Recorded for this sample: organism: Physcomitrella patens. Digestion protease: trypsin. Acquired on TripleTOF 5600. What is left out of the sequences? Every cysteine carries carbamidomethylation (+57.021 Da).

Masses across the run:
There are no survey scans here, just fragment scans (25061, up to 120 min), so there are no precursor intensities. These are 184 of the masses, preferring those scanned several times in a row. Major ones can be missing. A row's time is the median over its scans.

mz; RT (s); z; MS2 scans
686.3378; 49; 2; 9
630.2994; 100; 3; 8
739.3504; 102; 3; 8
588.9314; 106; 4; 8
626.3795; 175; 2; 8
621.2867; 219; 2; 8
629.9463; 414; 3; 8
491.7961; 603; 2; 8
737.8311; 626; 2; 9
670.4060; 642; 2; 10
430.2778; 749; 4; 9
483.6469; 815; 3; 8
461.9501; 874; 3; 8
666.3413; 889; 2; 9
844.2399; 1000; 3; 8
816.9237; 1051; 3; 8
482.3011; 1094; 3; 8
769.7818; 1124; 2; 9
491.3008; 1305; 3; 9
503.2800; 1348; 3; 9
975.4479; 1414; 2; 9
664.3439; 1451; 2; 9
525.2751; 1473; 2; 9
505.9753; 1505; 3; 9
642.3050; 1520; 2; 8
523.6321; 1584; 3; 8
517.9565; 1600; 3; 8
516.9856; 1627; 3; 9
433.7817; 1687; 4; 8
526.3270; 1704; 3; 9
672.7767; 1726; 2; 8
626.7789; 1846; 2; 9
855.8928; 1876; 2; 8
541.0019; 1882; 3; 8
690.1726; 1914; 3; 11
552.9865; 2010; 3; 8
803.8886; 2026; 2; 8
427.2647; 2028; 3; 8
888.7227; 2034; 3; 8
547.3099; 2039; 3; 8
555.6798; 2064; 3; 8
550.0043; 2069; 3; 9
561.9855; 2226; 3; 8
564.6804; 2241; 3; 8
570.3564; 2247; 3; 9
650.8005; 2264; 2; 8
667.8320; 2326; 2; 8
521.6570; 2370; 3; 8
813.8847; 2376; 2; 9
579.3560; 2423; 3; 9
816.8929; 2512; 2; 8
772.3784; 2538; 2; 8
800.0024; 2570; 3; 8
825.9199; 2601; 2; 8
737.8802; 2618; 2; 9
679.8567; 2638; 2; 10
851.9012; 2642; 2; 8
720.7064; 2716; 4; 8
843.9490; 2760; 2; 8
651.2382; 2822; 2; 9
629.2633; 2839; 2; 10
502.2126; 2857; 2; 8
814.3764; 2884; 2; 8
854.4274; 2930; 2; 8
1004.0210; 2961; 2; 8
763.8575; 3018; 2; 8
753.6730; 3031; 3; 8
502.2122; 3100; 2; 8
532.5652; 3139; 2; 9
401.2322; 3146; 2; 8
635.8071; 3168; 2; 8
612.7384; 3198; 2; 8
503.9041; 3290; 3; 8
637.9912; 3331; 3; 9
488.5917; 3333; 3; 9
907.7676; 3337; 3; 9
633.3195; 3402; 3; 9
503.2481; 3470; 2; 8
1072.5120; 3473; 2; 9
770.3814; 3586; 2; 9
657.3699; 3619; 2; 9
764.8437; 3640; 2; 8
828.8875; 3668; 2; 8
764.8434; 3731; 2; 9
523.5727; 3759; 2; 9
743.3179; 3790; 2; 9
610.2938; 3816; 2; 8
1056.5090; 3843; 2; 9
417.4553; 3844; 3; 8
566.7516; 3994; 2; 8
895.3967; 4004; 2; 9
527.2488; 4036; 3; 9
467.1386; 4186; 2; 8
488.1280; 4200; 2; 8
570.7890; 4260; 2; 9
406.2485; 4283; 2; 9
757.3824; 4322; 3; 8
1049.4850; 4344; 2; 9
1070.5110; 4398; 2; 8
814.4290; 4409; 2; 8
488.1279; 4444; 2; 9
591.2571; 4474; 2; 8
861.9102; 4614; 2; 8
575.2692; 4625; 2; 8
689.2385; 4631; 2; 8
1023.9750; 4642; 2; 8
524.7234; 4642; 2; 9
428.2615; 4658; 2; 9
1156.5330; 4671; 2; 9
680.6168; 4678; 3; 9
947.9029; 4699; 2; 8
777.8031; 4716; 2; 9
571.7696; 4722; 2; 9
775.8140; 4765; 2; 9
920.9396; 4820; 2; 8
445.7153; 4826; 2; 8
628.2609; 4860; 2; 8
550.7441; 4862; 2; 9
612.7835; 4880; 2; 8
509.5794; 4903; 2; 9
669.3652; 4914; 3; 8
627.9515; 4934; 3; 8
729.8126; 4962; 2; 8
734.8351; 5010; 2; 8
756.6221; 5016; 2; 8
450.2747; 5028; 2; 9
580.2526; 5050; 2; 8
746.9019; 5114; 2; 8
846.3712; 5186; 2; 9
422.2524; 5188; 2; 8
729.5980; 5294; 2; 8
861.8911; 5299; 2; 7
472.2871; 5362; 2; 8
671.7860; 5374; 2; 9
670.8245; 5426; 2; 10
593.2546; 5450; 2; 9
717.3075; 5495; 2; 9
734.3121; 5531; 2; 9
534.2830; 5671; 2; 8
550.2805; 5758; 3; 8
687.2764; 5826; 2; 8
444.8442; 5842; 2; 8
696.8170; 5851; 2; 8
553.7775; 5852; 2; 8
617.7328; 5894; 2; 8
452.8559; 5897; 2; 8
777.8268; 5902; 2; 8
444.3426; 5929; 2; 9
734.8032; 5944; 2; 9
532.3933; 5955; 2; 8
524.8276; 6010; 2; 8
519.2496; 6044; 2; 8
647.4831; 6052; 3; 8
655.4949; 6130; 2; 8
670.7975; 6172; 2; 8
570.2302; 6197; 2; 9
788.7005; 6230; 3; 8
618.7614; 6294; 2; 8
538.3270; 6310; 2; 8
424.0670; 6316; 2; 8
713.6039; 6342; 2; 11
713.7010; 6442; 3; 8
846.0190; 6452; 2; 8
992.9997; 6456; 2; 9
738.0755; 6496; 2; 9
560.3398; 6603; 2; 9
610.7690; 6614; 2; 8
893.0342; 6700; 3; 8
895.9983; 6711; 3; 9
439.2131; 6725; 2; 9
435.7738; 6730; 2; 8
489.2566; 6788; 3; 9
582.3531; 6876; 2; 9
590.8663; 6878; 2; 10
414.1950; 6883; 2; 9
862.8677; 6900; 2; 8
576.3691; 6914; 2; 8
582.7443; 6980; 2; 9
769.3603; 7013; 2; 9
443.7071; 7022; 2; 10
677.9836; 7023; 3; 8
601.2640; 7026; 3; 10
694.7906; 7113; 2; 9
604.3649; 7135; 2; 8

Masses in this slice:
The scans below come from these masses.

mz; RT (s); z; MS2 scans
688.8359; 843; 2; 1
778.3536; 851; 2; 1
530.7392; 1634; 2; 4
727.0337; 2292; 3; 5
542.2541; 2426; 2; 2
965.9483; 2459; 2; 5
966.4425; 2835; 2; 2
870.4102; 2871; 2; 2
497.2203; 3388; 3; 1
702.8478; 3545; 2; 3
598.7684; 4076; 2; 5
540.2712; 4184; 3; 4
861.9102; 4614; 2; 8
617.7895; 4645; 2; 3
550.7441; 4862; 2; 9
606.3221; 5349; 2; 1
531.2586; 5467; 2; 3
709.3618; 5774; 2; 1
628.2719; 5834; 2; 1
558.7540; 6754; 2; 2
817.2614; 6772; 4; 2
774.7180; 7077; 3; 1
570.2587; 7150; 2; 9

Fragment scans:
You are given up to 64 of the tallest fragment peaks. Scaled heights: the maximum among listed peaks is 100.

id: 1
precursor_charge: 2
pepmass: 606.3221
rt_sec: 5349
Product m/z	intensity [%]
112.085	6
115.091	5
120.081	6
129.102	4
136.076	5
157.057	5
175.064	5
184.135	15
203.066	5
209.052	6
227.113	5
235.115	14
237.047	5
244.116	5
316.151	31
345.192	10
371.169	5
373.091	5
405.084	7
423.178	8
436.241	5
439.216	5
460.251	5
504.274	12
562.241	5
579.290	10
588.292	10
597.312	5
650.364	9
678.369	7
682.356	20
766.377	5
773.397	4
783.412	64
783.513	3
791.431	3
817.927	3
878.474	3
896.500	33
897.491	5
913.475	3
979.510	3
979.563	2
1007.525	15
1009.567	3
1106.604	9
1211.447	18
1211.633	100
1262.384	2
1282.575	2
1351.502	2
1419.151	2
Ion assignments:
203.066 → b2
316.151 → b3
504.274 → b9++
597.312 → parent-H2O++
682.356 → y6
766.377 → y7-NH3
783.412 → y7
878.474 → y8-H2O
896.500 → y8
1007.525 → b9
1009.567 → y9
1106.604 → b10
1211.633 → parent
Peptide call: SDLITSRPHVS (very strong)

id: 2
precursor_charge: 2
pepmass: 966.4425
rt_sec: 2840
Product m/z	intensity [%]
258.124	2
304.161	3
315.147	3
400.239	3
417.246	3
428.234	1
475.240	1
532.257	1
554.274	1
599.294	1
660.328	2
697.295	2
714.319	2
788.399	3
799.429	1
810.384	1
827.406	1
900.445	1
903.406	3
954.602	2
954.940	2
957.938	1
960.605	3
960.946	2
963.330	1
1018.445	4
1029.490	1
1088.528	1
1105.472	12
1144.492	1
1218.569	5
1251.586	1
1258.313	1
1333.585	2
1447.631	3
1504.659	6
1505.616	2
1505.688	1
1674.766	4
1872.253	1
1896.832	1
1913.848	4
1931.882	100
Ion assignments:
258.124 → b2
304.161 → y2
315.147 → b3
417.246 → y3
428.234 → b4
599.294 → b6
660.328 → y5
697.295 → b7-NH3
714.319 → b7
788.399 → y6
810.384 → b8-NH3
827.406 → b8
903.406 → y7
957.938 → parent-NH3++
1018.445 → y8
1105.472 → y9
1144.492 → b11
1218.569 → y10
1333.585 → y11
1447.631 → y12
1504.659 → y13
1674.766 → y15
1931.882 → parent
Peptide call: WAGLGNDISDDQQDIQ(deam)R (very strong)

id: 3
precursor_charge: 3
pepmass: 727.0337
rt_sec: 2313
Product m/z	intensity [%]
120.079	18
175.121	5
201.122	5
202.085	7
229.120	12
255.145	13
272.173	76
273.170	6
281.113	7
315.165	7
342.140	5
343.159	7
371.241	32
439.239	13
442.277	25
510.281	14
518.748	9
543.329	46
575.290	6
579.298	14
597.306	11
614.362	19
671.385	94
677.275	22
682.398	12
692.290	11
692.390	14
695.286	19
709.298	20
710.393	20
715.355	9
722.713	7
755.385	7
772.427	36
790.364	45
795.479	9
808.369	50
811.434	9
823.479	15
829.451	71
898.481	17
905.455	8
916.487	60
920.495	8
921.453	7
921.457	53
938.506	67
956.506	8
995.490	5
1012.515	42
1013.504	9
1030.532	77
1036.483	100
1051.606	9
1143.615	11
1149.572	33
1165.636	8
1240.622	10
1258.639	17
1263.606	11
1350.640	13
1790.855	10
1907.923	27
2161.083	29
Ion assignments:
120.079 → b2-NH3++
175.121 → y1
201.122 → int SL
229.120 → int ID
255.145 → y2-NH3
272.173 → y2
315.165 → int INS
343.159 → int DIN
371.241 → y3
439.239 → b4-H3PO4
442.277 → y4
510.281 → b5-H3PO4
518.748 → b9++
543.329 → y5
575.290 → b10++
597.306 → b6-H3PO4
614.362 → y6
671.385 → y7
677.275 → b6-H2O
695.286 → b6
710.393 → b7-H3PO4
772.427 → y8
790.364 → b7-H2O
808.369 → b7
811.434 → y9-H2O
823.479 → b8-H3PO4
829.451 → y9
898.481 → y10-H2O
905.455 → y18++
916.487 → y10
921.457 → b8
938.506 → b9-H3PO4
1012.515 → y11-H2O
1013.504 → y11-NH3
1030.532 → y11
1036.483 → b9
1051.606 → b10-H3PO4
1143.615 → y12
1149.572 → b10
1165.636 → b11-H3PO4
1240.622 → y13-H2O
1258.639 → y13
1263.606 → b11
1350.640 → b12
1790.855 → b18-H2O
1907.923 → b19
Peptide call: RVNS(ph)ASLIDINSGTGATAVPR (very strong)

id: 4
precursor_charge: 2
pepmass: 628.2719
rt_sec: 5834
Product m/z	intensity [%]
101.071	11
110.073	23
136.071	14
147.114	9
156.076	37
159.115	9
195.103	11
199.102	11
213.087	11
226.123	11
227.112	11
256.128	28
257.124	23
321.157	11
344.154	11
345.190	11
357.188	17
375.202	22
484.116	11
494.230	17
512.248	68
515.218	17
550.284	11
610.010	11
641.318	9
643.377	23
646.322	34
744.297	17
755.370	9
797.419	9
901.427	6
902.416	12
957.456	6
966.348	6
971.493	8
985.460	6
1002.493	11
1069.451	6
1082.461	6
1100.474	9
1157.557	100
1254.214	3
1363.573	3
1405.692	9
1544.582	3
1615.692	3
Ion assignments:
110.073 → H immonium
156.076 → y1
159.115 → a2
213.087 → int DP
256.128 → b3-H3PO4
257.124 → y2
344.154 → y3
494.230 → y5-H2O
512.248 → y5
646.322 → b6-H3PO4
744.297 → b6
755.370 → y7
901.427 → b9-H3PO4
1002.493 → b10-H3PO4
1069.451 → y9
1082.461 → b10-H2O
1100.474 → b10
Peptide call: SVS(ph)FKDPASTH (moderate); else S(ph)VSFKDPASTH (very weak)

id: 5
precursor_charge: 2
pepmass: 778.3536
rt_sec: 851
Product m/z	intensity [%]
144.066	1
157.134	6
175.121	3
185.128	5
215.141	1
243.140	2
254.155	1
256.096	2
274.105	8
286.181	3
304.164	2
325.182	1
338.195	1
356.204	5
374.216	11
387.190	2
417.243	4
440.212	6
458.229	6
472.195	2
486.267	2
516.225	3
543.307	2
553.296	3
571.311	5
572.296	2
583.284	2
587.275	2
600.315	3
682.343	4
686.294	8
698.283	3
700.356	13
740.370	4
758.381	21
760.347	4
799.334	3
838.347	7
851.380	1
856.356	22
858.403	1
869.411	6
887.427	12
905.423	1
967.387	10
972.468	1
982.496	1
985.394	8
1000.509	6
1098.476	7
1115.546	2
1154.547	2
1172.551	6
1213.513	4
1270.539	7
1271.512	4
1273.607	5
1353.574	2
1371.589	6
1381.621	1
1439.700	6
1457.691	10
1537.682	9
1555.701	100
Ion assignments:
157.134 → a2
175.121 → y1
185.128 → b2
215.141 → int LT
274.105 → int TGD
286.181 → b3
304.164 → y2
325.182 → b4-H2O
387.190 → int LTGD
417.243 → y3
440.212 → b5-H2O
458.229 → b5
486.267 → y4-H3PO4
553.296 → b6-H2O
571.311 → b6
600.315 → y5-H3PO4
682.343 → b7-H2O
686.294 → y12++
698.283 → y5
700.356 → b7
758.381 → y7-H3PO4
799.334 → y6
838.347 → y7-H2O
856.356 → y7
858.403 → b9
887.427 → y8-H3PO4
967.387 → y8-H2O
972.468 → b10
985.394 → y8
1000.509 → y9-H3PO4
1098.476 → y9
1115.546 → y10-H3PO4
1154.547 → b12-H3PO4
1172.551 → y11-H3PO4
1213.513 → y10
1270.539 → y11
1273.607 → y12-H3PO4
1353.574 → y12-H2O
1371.589 → y12
1555.701 → parent
Peptide call: ALTGDLEGTNS(ph)LER (very strong)

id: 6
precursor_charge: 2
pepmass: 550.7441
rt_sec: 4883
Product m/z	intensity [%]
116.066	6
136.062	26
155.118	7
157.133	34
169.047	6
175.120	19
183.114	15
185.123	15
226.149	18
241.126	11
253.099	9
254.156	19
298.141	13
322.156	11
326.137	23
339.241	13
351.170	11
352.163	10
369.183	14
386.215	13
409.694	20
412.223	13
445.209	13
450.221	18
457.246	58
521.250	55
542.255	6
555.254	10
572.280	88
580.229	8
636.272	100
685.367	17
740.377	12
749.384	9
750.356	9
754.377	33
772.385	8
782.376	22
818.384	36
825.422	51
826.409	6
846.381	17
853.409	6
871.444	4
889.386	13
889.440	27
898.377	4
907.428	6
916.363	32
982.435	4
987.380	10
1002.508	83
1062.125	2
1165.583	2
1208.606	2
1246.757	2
Ion assignments:
157.133 → a2
175.120 → y1
322.156 → y2
386.215 → y3-CH4SO
409.694 → y7-H3PO4++
445.209 → y8-H3PO4++
450.221 → y3
521.250 → y4
572.280 → y5-CH4SO
580.229 → b5
636.272 → y5
685.367 → y6-CH4SO
818.384 → y7-H3PO4
916.363 → y7
987.380 → y8
Peptide call: IAS(ph)IDAQM(ox)R (very strong)

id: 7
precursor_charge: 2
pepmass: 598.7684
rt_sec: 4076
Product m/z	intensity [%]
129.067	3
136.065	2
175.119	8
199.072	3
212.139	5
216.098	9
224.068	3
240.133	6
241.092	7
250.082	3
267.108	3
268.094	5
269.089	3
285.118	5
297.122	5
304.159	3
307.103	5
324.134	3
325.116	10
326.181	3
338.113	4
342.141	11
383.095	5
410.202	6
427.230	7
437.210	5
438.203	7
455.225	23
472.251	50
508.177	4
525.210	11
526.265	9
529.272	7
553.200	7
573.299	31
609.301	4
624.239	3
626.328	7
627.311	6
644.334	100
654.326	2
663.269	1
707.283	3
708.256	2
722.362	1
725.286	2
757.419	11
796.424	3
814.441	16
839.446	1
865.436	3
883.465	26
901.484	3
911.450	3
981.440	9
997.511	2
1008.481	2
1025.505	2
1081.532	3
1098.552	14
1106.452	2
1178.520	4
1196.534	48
Ion assignments:
175.119 → y1
199.072 → b2-NH3
216.098 → b2
285.118 → b3-H3PO4
304.159 → y2
338.113 → int S(ph)GI
342.141 → b4-H3PO4
383.095 → b3
455.225 → b5-H3PO4
472.251 → y4
525.210 → a5
526.265 → b6-H3PO4
553.200 → b5
573.299 → y5
624.239 → b6
626.328 → y6-H2O
627.311 → b7-H3PO4
644.334 → y6
708.256 → b7-NH3
725.286 → b7
757.419 → y7
796.424 → y8-H2O
814.441 → y8
883.465 → y9-H3PO4
981.440 → y9
997.511 → y10-H3PO4
1196.534 → parent
Peptide call: TNS(ph)GIATPAER (very strong)

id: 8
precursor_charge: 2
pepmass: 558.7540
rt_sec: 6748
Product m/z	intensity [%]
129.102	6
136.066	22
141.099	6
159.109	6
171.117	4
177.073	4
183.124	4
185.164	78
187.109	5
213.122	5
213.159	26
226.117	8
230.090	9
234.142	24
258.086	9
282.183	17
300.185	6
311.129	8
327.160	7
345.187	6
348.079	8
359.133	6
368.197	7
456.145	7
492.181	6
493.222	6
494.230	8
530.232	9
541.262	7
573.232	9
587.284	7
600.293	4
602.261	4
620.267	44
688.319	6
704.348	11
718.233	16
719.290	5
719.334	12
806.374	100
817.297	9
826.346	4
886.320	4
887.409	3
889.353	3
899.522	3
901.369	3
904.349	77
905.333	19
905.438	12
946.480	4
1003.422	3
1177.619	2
Ion assignments:
129.102 → y1-H2O
185.164 → a2
187.109 → int VS
213.159 → b2
234.142 → y2
282.183 → b3-H2O
494.230 → y4
620.267 → y6-H3PO4
719.334 → y7-H3PO4
806.374 → y8-H3PO4
904.349 → y8
905.438 → y9-H3PO4
1003.422 → y9
Peptide call: LVSVGS(ph)MESK (very strong)

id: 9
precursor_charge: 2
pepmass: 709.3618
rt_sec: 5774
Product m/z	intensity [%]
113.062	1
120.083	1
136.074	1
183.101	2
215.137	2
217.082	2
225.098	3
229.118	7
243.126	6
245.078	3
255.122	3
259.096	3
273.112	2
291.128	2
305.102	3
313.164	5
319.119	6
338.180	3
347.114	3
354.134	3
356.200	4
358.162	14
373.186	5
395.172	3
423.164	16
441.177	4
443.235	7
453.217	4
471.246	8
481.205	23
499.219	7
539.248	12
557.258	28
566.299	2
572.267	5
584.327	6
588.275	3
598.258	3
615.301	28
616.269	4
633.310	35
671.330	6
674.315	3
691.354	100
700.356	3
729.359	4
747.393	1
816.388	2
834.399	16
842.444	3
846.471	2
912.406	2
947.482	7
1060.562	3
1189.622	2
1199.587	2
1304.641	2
Ion assignments:
136.074 → Y immonium
229.118 → b2
338.180 → y3-H2O
356.200 → y3
358.162 → b3
471.246 → b4
572.267 → y5
584.327 → b5
671.330 → y6
700.356 → parent-H2O++
747.393 → b6
816.388 → y7-H2O
834.399 → y7
846.471 → b7
947.482 → y8
1060.562 → y9
1189.622 → y10
1199.587 → b10
1304.641 → y11
Peptide call: LDELIYVESHLS (very strong)

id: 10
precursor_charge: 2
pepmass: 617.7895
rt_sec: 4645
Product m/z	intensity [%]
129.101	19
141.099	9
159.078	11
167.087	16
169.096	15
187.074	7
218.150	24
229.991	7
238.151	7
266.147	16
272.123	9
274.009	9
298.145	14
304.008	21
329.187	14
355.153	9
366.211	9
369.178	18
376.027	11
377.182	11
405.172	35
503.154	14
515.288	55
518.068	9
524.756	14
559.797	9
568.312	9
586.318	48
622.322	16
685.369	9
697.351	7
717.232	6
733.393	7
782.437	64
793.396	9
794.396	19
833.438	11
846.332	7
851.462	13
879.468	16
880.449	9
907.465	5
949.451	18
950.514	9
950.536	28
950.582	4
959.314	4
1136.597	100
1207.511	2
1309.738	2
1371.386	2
Ion assignments:
129.101 → y1-H2O
159.078 → a2
187.074 → b2
218.150 → y2
272.123 → int AEA
329.187 → y3-H2O
369.178 → int APAE
515.288 → y5
524.756 → y10++
568.312 → y6-H2O
586.318 → y6
622.322 → b7-H3PO4
782.437 → y8
851.462 → y9-H3PO4
949.451 → y9
950.536 → y10-H3PO4
Peptide call: GEVS(ph)PVAPAEAK (very strong)

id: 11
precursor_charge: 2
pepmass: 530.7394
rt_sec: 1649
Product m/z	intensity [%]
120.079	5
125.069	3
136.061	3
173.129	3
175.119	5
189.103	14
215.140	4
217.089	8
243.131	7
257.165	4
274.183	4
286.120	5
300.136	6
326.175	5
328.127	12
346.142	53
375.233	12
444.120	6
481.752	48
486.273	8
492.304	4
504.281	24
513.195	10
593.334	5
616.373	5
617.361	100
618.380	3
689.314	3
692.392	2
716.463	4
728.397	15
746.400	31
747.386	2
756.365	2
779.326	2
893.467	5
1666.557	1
Ion assignments:
120.079 → F immonium
175.119 → y1
215.140 → int EI-CO
243.131 → int EI
257.165 → y2-NH3
274.183 → y2
346.142 → b3-H3PO4
375.233 → y3
444.120 → b3
481.752 → parent-H3PO4++
486.273 → y4-H2O
504.281 → y4
617.361 → y5
689.314 → b6-H3PO4
728.397 → y6-H2O
746.400 → y6
893.467 → y7
Peptide call: S(ph)FEIETVR (very strong)

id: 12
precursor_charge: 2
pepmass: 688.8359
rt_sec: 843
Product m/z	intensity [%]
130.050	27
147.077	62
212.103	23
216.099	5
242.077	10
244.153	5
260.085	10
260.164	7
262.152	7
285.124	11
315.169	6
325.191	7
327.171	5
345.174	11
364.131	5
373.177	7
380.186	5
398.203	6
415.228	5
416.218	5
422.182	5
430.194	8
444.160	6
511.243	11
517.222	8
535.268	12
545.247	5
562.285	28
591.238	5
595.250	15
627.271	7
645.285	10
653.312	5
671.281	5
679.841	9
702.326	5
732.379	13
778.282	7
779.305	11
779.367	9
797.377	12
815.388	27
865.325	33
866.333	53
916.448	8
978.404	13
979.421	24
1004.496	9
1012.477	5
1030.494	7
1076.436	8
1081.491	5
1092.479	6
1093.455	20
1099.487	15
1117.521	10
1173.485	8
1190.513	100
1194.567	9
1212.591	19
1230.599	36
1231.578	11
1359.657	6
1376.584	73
Ion assignments:
130.050 → y1-NH3
147.077 → y1
242.077 → b3-H2O
260.085 → b3
260.164 → y2
315.169 → int NSI
373.177 → b4
416.218 → int ITNS
430.194 → b5
517.222 → b6
545.247 → y5-NH3
562.285 → y5
627.271 → b7-H2O
645.285 → b7
679.841 → parent-H2O++
732.379 → y7
797.377 → b9-H2O
815.388 → b9
916.448 → b10
1004.496 → y10
1012.477 → b11-H2O
1030.494 → b11
1099.487 → b12-H2O
1117.521 → b12
1212.591 → b13-H2O
1230.599 → b13
Peptide call: DSGIGSQGITNSIQ (very strong)

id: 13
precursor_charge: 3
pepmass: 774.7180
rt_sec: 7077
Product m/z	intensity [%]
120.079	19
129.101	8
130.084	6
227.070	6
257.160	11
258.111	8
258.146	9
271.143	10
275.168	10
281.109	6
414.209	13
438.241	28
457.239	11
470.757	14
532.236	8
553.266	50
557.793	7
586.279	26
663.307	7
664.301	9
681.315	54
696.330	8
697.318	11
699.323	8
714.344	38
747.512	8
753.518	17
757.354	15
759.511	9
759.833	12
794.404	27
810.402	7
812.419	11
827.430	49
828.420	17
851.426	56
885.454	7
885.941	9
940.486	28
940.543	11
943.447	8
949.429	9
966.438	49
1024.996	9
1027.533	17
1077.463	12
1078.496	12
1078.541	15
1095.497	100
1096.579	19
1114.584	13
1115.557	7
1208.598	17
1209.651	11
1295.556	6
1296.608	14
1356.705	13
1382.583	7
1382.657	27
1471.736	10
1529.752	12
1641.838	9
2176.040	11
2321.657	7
Ion assignments:
120.079 → b2-H2O++
129.101 → y1-H2O
130.084 → y1-NH3
257.160 → b2
258.111 → int QE
258.146 → y2-NH3
275.168 → y2
414.209 → b7++
438.241 → y3
457.239 → b4
470.757 → b8++
553.266 → y4
557.793 → b10++
586.279 → b5
663.307 → y5-H2O
664.301 → y5-NH3
681.315 → y5
696.330 → b6-H2O
697.318 → b6-NH3
714.344 → b6
794.404 → y6
810.402 → b7-NH3
812.419 → b15-H2O++
827.430 → b7
851.426 → y7
885.454 → b16++
949.429 → y8-NH3
966.438 → y8
1024.996 → y18-NH3++
1027.533 → b9
1095.497 → y9
1096.579 → b10-H2O
1114.584 → b10
1208.598 → y10
1209.651 → b11-H2O
1356.705 → b12
1382.657 → y12
1471.736 → b13
1641.838 → b15
2176.040 → b19
Peptide call: KQEAEQLLSSLEDGLQDYQK (very strong)

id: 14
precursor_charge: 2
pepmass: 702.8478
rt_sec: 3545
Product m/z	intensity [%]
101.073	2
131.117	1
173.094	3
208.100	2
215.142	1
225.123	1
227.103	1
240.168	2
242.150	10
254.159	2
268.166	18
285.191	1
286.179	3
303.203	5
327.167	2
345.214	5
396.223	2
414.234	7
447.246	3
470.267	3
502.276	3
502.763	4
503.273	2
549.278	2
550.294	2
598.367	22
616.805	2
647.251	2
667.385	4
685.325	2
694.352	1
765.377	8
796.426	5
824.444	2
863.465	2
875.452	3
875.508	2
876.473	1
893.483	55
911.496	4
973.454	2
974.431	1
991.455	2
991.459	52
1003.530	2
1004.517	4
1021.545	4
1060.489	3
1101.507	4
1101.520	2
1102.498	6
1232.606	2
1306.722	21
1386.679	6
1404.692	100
Ion assignments:
173.094 → b2
215.142 → int TL
227.103 → int PE
242.150 → int LQ
268.166 → b3-H2O
286.179 → b3
345.214 → y3
396.223 → b4-H2O
414.234 → b4
447.246 → y8-H3PO4++
598.367 → y5
616.805 → y10++
667.385 → y6-H3PO4
765.377 → y6
796.426 → y7-H3PO4
893.483 → y8-H3PO4
973.454 → y8-H2O
974.431 → y8-NH3
991.459 → y8
1021.545 → y9-H3PO4
1060.489 → b9
1101.507 → y9-H2O
1102.498 → y9-NH3
1232.606 → y10
1404.692 → parent
Peptide call: ATLQPES(ph)PRPTK (very strong)

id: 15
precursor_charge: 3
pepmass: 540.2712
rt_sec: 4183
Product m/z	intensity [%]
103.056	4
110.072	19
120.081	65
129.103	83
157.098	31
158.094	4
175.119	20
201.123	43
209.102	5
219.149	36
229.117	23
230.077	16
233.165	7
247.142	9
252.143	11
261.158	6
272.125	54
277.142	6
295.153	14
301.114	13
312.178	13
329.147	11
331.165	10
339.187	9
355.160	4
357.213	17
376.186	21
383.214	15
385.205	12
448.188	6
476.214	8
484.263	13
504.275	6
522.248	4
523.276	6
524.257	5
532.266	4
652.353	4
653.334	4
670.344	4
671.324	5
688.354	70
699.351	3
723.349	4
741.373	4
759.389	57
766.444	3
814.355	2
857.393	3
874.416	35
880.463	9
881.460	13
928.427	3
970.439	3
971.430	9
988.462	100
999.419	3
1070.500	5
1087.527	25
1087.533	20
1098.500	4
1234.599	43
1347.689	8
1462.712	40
Ion assignments:
110.072 → H immonium
120.081 → F immonium
129.103 → a2
157.098 → b2
158.094 → y1-NH3
175.119 → y1
201.123 → int DI-CO
209.102 → int AH
219.149 → int FV-CO
229.117 → int DI
230.077 → int ND
233.165 → int IF-CO
247.142 → int FV
261.158 → int IF
272.125 → b3
295.153 → y2-NH3
301.114 → int NDA
312.178 → y2
329.147 → int VND
357.213 → a4
376.186 → int DIF
383.214 → y3
385.205 → b4
476.214 → int FVND
484.263 → y4
523.276 → y5-H2O
524.257 → y5-NH3
670.344 → y6-H2O
671.324 → y6-NH3
688.354 → y6
723.349 → y13-NH3++
741.373 → y7-H2O
759.389 → y7
857.393 → y8-NH3
874.416 → y8
970.439 → y9-H2O
971.430 → y9-NH3
988.462 → y9
1070.500 → y10-NH3
1087.527 → y10
1234.599 → y11
1347.689 → y12
1462.712 → y13
Peptide call: GVDIFVNDAFGTAHR (very strong)

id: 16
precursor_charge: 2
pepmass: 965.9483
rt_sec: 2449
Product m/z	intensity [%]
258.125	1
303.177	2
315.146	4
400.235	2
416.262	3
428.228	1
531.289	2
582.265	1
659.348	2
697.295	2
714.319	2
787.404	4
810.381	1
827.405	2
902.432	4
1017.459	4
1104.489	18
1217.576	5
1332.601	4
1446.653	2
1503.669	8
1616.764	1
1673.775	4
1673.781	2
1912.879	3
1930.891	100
Compared with scan 2, this peptide measures about 0.99 Da lighter. Shared peaks include that scan's b2, b3, b4, b7 and b8. Moved by the same mass: scan 2's y2 to 303.177, y3 to 416.262, y5 to 659.348, y6 to 787.404, y7 to 902.432.
Ion assignments:
258.125 → b2
303.177 → y2
315.146 → b3
400.235 → a4
416.262 → y3
428.228 → b4
531.289 → y4
582.265 → b6-NH3
659.348 → y5
697.295 → b7-NH3
714.319 → b7
787.404 → y6
810.381 → b8-NH3
827.405 → b8
902.432 → y7
1017.459 → y8
1104.489 → y9
1217.576 → y10
1332.601 → y11
1446.653 → y12
1503.669 → y13
1616.764 → y14
1673.775 → y15
1930.891 → parent
Peptide call: WAGLGNDISDDQQDIQR (very strong)

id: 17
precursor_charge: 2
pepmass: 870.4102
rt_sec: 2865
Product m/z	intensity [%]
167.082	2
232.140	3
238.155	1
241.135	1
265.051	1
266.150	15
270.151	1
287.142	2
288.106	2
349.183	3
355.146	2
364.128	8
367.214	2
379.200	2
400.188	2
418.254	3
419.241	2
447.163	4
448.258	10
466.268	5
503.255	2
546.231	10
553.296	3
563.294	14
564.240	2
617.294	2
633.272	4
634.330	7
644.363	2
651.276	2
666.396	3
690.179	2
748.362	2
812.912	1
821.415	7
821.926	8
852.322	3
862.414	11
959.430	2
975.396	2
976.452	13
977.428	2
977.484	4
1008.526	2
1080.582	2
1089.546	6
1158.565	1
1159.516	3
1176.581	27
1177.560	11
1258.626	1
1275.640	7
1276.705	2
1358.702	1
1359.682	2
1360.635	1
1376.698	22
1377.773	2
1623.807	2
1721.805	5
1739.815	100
Ion assignments:
167.082 → b2-H3PO4
232.140 → y2
266.150 → b3-H3PO4
364.128 → b3
447.163 → b4-H2O
466.268 → b5-H3PO4
546.231 → b5-H2O
553.296 → b6-H3PO4
563.294 → y5
564.240 → b5
617.294 → y6-NH3
633.272 → b6-H2O
634.330 → y6
651.276 → b6
748.362 → y7
821.415 → parent-H3PO4++
862.414 → y9
959.430 → y10-NH3
976.452 → y10
1008.526 → b11-H3PO4
1089.546 → y11
1158.565 → y12-H2O
1159.516 → b12-H2O
1176.581 → y12
1258.626 → y13-NH3
1275.640 → y13
1358.702 → y14-H2O
1359.682 → y14-NH3
1376.698 → y14
1739.815 → parent
Peptide call: S(ph)PVTVSLNGGNAPSFGR (very strong)

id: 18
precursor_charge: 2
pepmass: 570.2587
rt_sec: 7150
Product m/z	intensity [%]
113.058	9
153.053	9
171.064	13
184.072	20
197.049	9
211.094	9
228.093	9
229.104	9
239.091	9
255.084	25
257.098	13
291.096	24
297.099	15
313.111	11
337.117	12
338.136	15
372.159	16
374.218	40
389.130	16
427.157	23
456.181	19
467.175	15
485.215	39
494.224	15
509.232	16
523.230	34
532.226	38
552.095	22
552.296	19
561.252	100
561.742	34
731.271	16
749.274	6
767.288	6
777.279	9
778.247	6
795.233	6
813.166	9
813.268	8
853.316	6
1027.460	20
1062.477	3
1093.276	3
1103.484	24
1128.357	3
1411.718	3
Ion assignments: nothing assigned
Peptide call: none found

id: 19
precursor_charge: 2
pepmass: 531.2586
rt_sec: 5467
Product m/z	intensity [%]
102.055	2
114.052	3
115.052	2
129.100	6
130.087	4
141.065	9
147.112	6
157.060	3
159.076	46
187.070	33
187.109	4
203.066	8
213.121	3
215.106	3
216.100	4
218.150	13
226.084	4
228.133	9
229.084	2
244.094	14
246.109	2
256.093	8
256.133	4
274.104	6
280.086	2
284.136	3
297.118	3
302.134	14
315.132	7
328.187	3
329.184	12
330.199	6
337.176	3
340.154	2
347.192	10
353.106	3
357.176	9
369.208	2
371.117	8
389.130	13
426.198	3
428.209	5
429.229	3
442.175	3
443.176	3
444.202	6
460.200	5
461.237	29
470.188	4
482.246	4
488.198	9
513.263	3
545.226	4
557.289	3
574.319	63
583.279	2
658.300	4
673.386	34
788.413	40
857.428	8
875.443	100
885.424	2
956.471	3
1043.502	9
Ion assignments:
102.055 → E immonium
129.100 → y1-H2O
130.087 → y1-NH3
147.112 → y1
159.076 → a2
187.070 → b2
203.066 → int SD
216.100 → int NE-CO
218.150 → y2
226.084 → int NE-H2O
228.133 → int IN
244.094 → int NE
246.109 → a3
256.093 → b3-H2O
274.104 → b3
297.118 → int NEA-H2O
302.134 → int SDV
315.132 → int NEA
328.187 → y6-H2O++
329.184 → y3-H2O
347.192 → y3
357.176 → int INE
371.117 → b4-H2O
389.130 → b4
444.202 → y4-NH3
460.200 → a5
461.237 → y4
470.188 → b5-H2O
488.198 → b5
557.289 → y5-NH3
574.319 → y5
583.279 → b6-H2O
673.386 → y6
788.413 → y7
857.428 → y8-H2O
875.443 → y8
Peptide call: DASDVINEAK (very strong)

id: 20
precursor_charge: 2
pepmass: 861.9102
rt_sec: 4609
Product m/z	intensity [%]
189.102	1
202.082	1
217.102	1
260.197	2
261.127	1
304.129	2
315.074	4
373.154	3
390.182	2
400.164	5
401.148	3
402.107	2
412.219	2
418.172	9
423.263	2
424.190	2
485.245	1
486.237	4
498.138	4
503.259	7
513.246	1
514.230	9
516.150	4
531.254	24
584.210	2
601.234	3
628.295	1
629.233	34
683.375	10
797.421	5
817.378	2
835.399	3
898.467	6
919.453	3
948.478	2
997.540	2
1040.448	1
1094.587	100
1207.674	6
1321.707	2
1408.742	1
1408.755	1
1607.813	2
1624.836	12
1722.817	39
Ion assignments:
202.082 → int SN
260.197 → y2
304.129 → b3-H3PO4
315.074 → b2
402.107 → b3
412.219 → int SNIP
418.172 → b4-H3PO4
423.263 → y3
424.190 → int PYY
498.138 → b4-H2O
516.150 → b4
531.254 → b5-H3PO4
601.234 → a5
629.233 → b5
683.375 → y5
797.421 → y6
898.467 → y7
997.540 → y8
1040.448 → b9
1094.587 → y9
1207.674 → y10
1321.707 → y11
1408.742 → y12
1722.817 → parent
Peptide call: S(ph)FSNIPVTNPYYIK (very strong)

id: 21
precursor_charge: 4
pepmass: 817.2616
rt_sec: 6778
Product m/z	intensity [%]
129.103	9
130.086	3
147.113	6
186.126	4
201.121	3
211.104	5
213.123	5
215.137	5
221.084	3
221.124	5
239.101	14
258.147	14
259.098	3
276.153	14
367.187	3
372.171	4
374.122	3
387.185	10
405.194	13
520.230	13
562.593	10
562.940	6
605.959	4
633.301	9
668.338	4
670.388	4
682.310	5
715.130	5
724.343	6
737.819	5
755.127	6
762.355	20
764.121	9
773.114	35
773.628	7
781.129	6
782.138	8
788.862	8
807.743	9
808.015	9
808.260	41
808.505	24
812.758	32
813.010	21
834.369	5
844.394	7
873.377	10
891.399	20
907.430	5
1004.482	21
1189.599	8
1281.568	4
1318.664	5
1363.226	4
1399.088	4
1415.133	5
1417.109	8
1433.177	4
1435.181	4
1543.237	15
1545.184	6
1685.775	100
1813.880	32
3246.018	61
Ion assignments: nothing assigned
Peptide call: unassigned

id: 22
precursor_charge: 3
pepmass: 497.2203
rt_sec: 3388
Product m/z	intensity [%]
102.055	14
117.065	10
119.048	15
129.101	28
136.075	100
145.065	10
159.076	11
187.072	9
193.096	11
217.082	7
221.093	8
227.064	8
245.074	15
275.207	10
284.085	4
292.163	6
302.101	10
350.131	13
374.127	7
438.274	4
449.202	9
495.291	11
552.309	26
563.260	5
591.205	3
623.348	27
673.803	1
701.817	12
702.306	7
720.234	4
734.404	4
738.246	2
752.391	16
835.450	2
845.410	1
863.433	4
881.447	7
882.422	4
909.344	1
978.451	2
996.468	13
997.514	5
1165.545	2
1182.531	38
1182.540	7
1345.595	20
Ion assignments:
102.055 → E immonium
117.065 → a2
129.101 → y1-H2O
136.075 → Y immonium
159.076 → int GE-CO
187.072 → int GE
221.093 → int GY
275.207 → y2
302.101 → int GED
438.274 → y3
449.202 → y12+++
495.291 → y4
552.309 → y5
563.260 → y10++
591.205 → b6-H2O
623.348 → y6
701.817 → y13++
720.234 → b7-H2O
738.246 → b7
752.391 → y7
863.433 → y8-H2O
881.447 → y8
978.451 → y9-H2O
996.468 → y9
1182.531 → y11
1345.595 → y12
Peptide call: SGYGEDEEAGGYKK (very strong)

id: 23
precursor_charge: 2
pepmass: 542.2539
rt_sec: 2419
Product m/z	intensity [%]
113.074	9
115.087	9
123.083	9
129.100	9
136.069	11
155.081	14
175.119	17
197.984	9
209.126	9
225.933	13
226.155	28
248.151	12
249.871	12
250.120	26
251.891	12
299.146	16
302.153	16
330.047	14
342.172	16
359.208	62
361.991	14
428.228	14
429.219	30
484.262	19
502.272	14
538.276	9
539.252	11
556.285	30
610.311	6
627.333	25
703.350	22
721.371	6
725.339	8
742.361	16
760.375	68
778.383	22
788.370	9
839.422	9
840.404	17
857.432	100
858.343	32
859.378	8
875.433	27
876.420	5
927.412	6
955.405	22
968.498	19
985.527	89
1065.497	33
Ion assignments:
155.081 → int PG
175.119 → y1
209.126 → b2-NH3
226.155 → b2
302.153 → int PGF
342.172 → y3-NH3
359.208 → y3
428.228 → y4-H3PO4
429.219 → y8-H3PO4++
556.285 → y5-H3PO4
627.333 → b6-H3PO4
703.350 → y6-H3PO4
760.375 → y7-H3PO4
857.432 → y8-H3PO4
858.343 → y7
955.405 → y8
Peptide call: KPGFQS(ph)PSR (very strong)

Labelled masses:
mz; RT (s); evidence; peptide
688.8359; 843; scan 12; DSGIGSQGITNSIQ
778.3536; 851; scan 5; ALTGDLEGTNS(ph)LER
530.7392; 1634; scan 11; S(ph)FEIETVR
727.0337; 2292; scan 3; RVNS(ph)ASLIDINSGTGATAVPR
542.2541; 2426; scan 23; KPGFQS(ph)PSR
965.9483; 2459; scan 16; WAGLGNDISDDQQDIQR
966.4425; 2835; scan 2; WAGLGNDISDDQQDIQ(deam)R
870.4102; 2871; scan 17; S(ph)PVTVSLNGGNAPSFGR
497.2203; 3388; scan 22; SGYGEDEEAGGYKK
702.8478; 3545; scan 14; ATLQPES(ph)PRPTK
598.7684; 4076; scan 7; TNS(ph)GIATPAER
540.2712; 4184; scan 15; GVDIFVNDAFGTAHR
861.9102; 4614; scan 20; S(ph)FSNIPVTNPYYIK
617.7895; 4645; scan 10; GEVS(ph)PVAPAEAK
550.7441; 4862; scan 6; IAS(ph)IDAQM(ox)R
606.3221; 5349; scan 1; SDLITSRPHVS
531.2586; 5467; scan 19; DASDVINEAK
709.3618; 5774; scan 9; LDELIYVESHLS
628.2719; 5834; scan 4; SVS(ph)FKDPASTH (site uncertain)
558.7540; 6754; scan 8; LVSVGS(ph)MESK
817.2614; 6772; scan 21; unknown
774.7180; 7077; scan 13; KQEAEQLLSSLEDGLQDYQK
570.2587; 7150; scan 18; unknown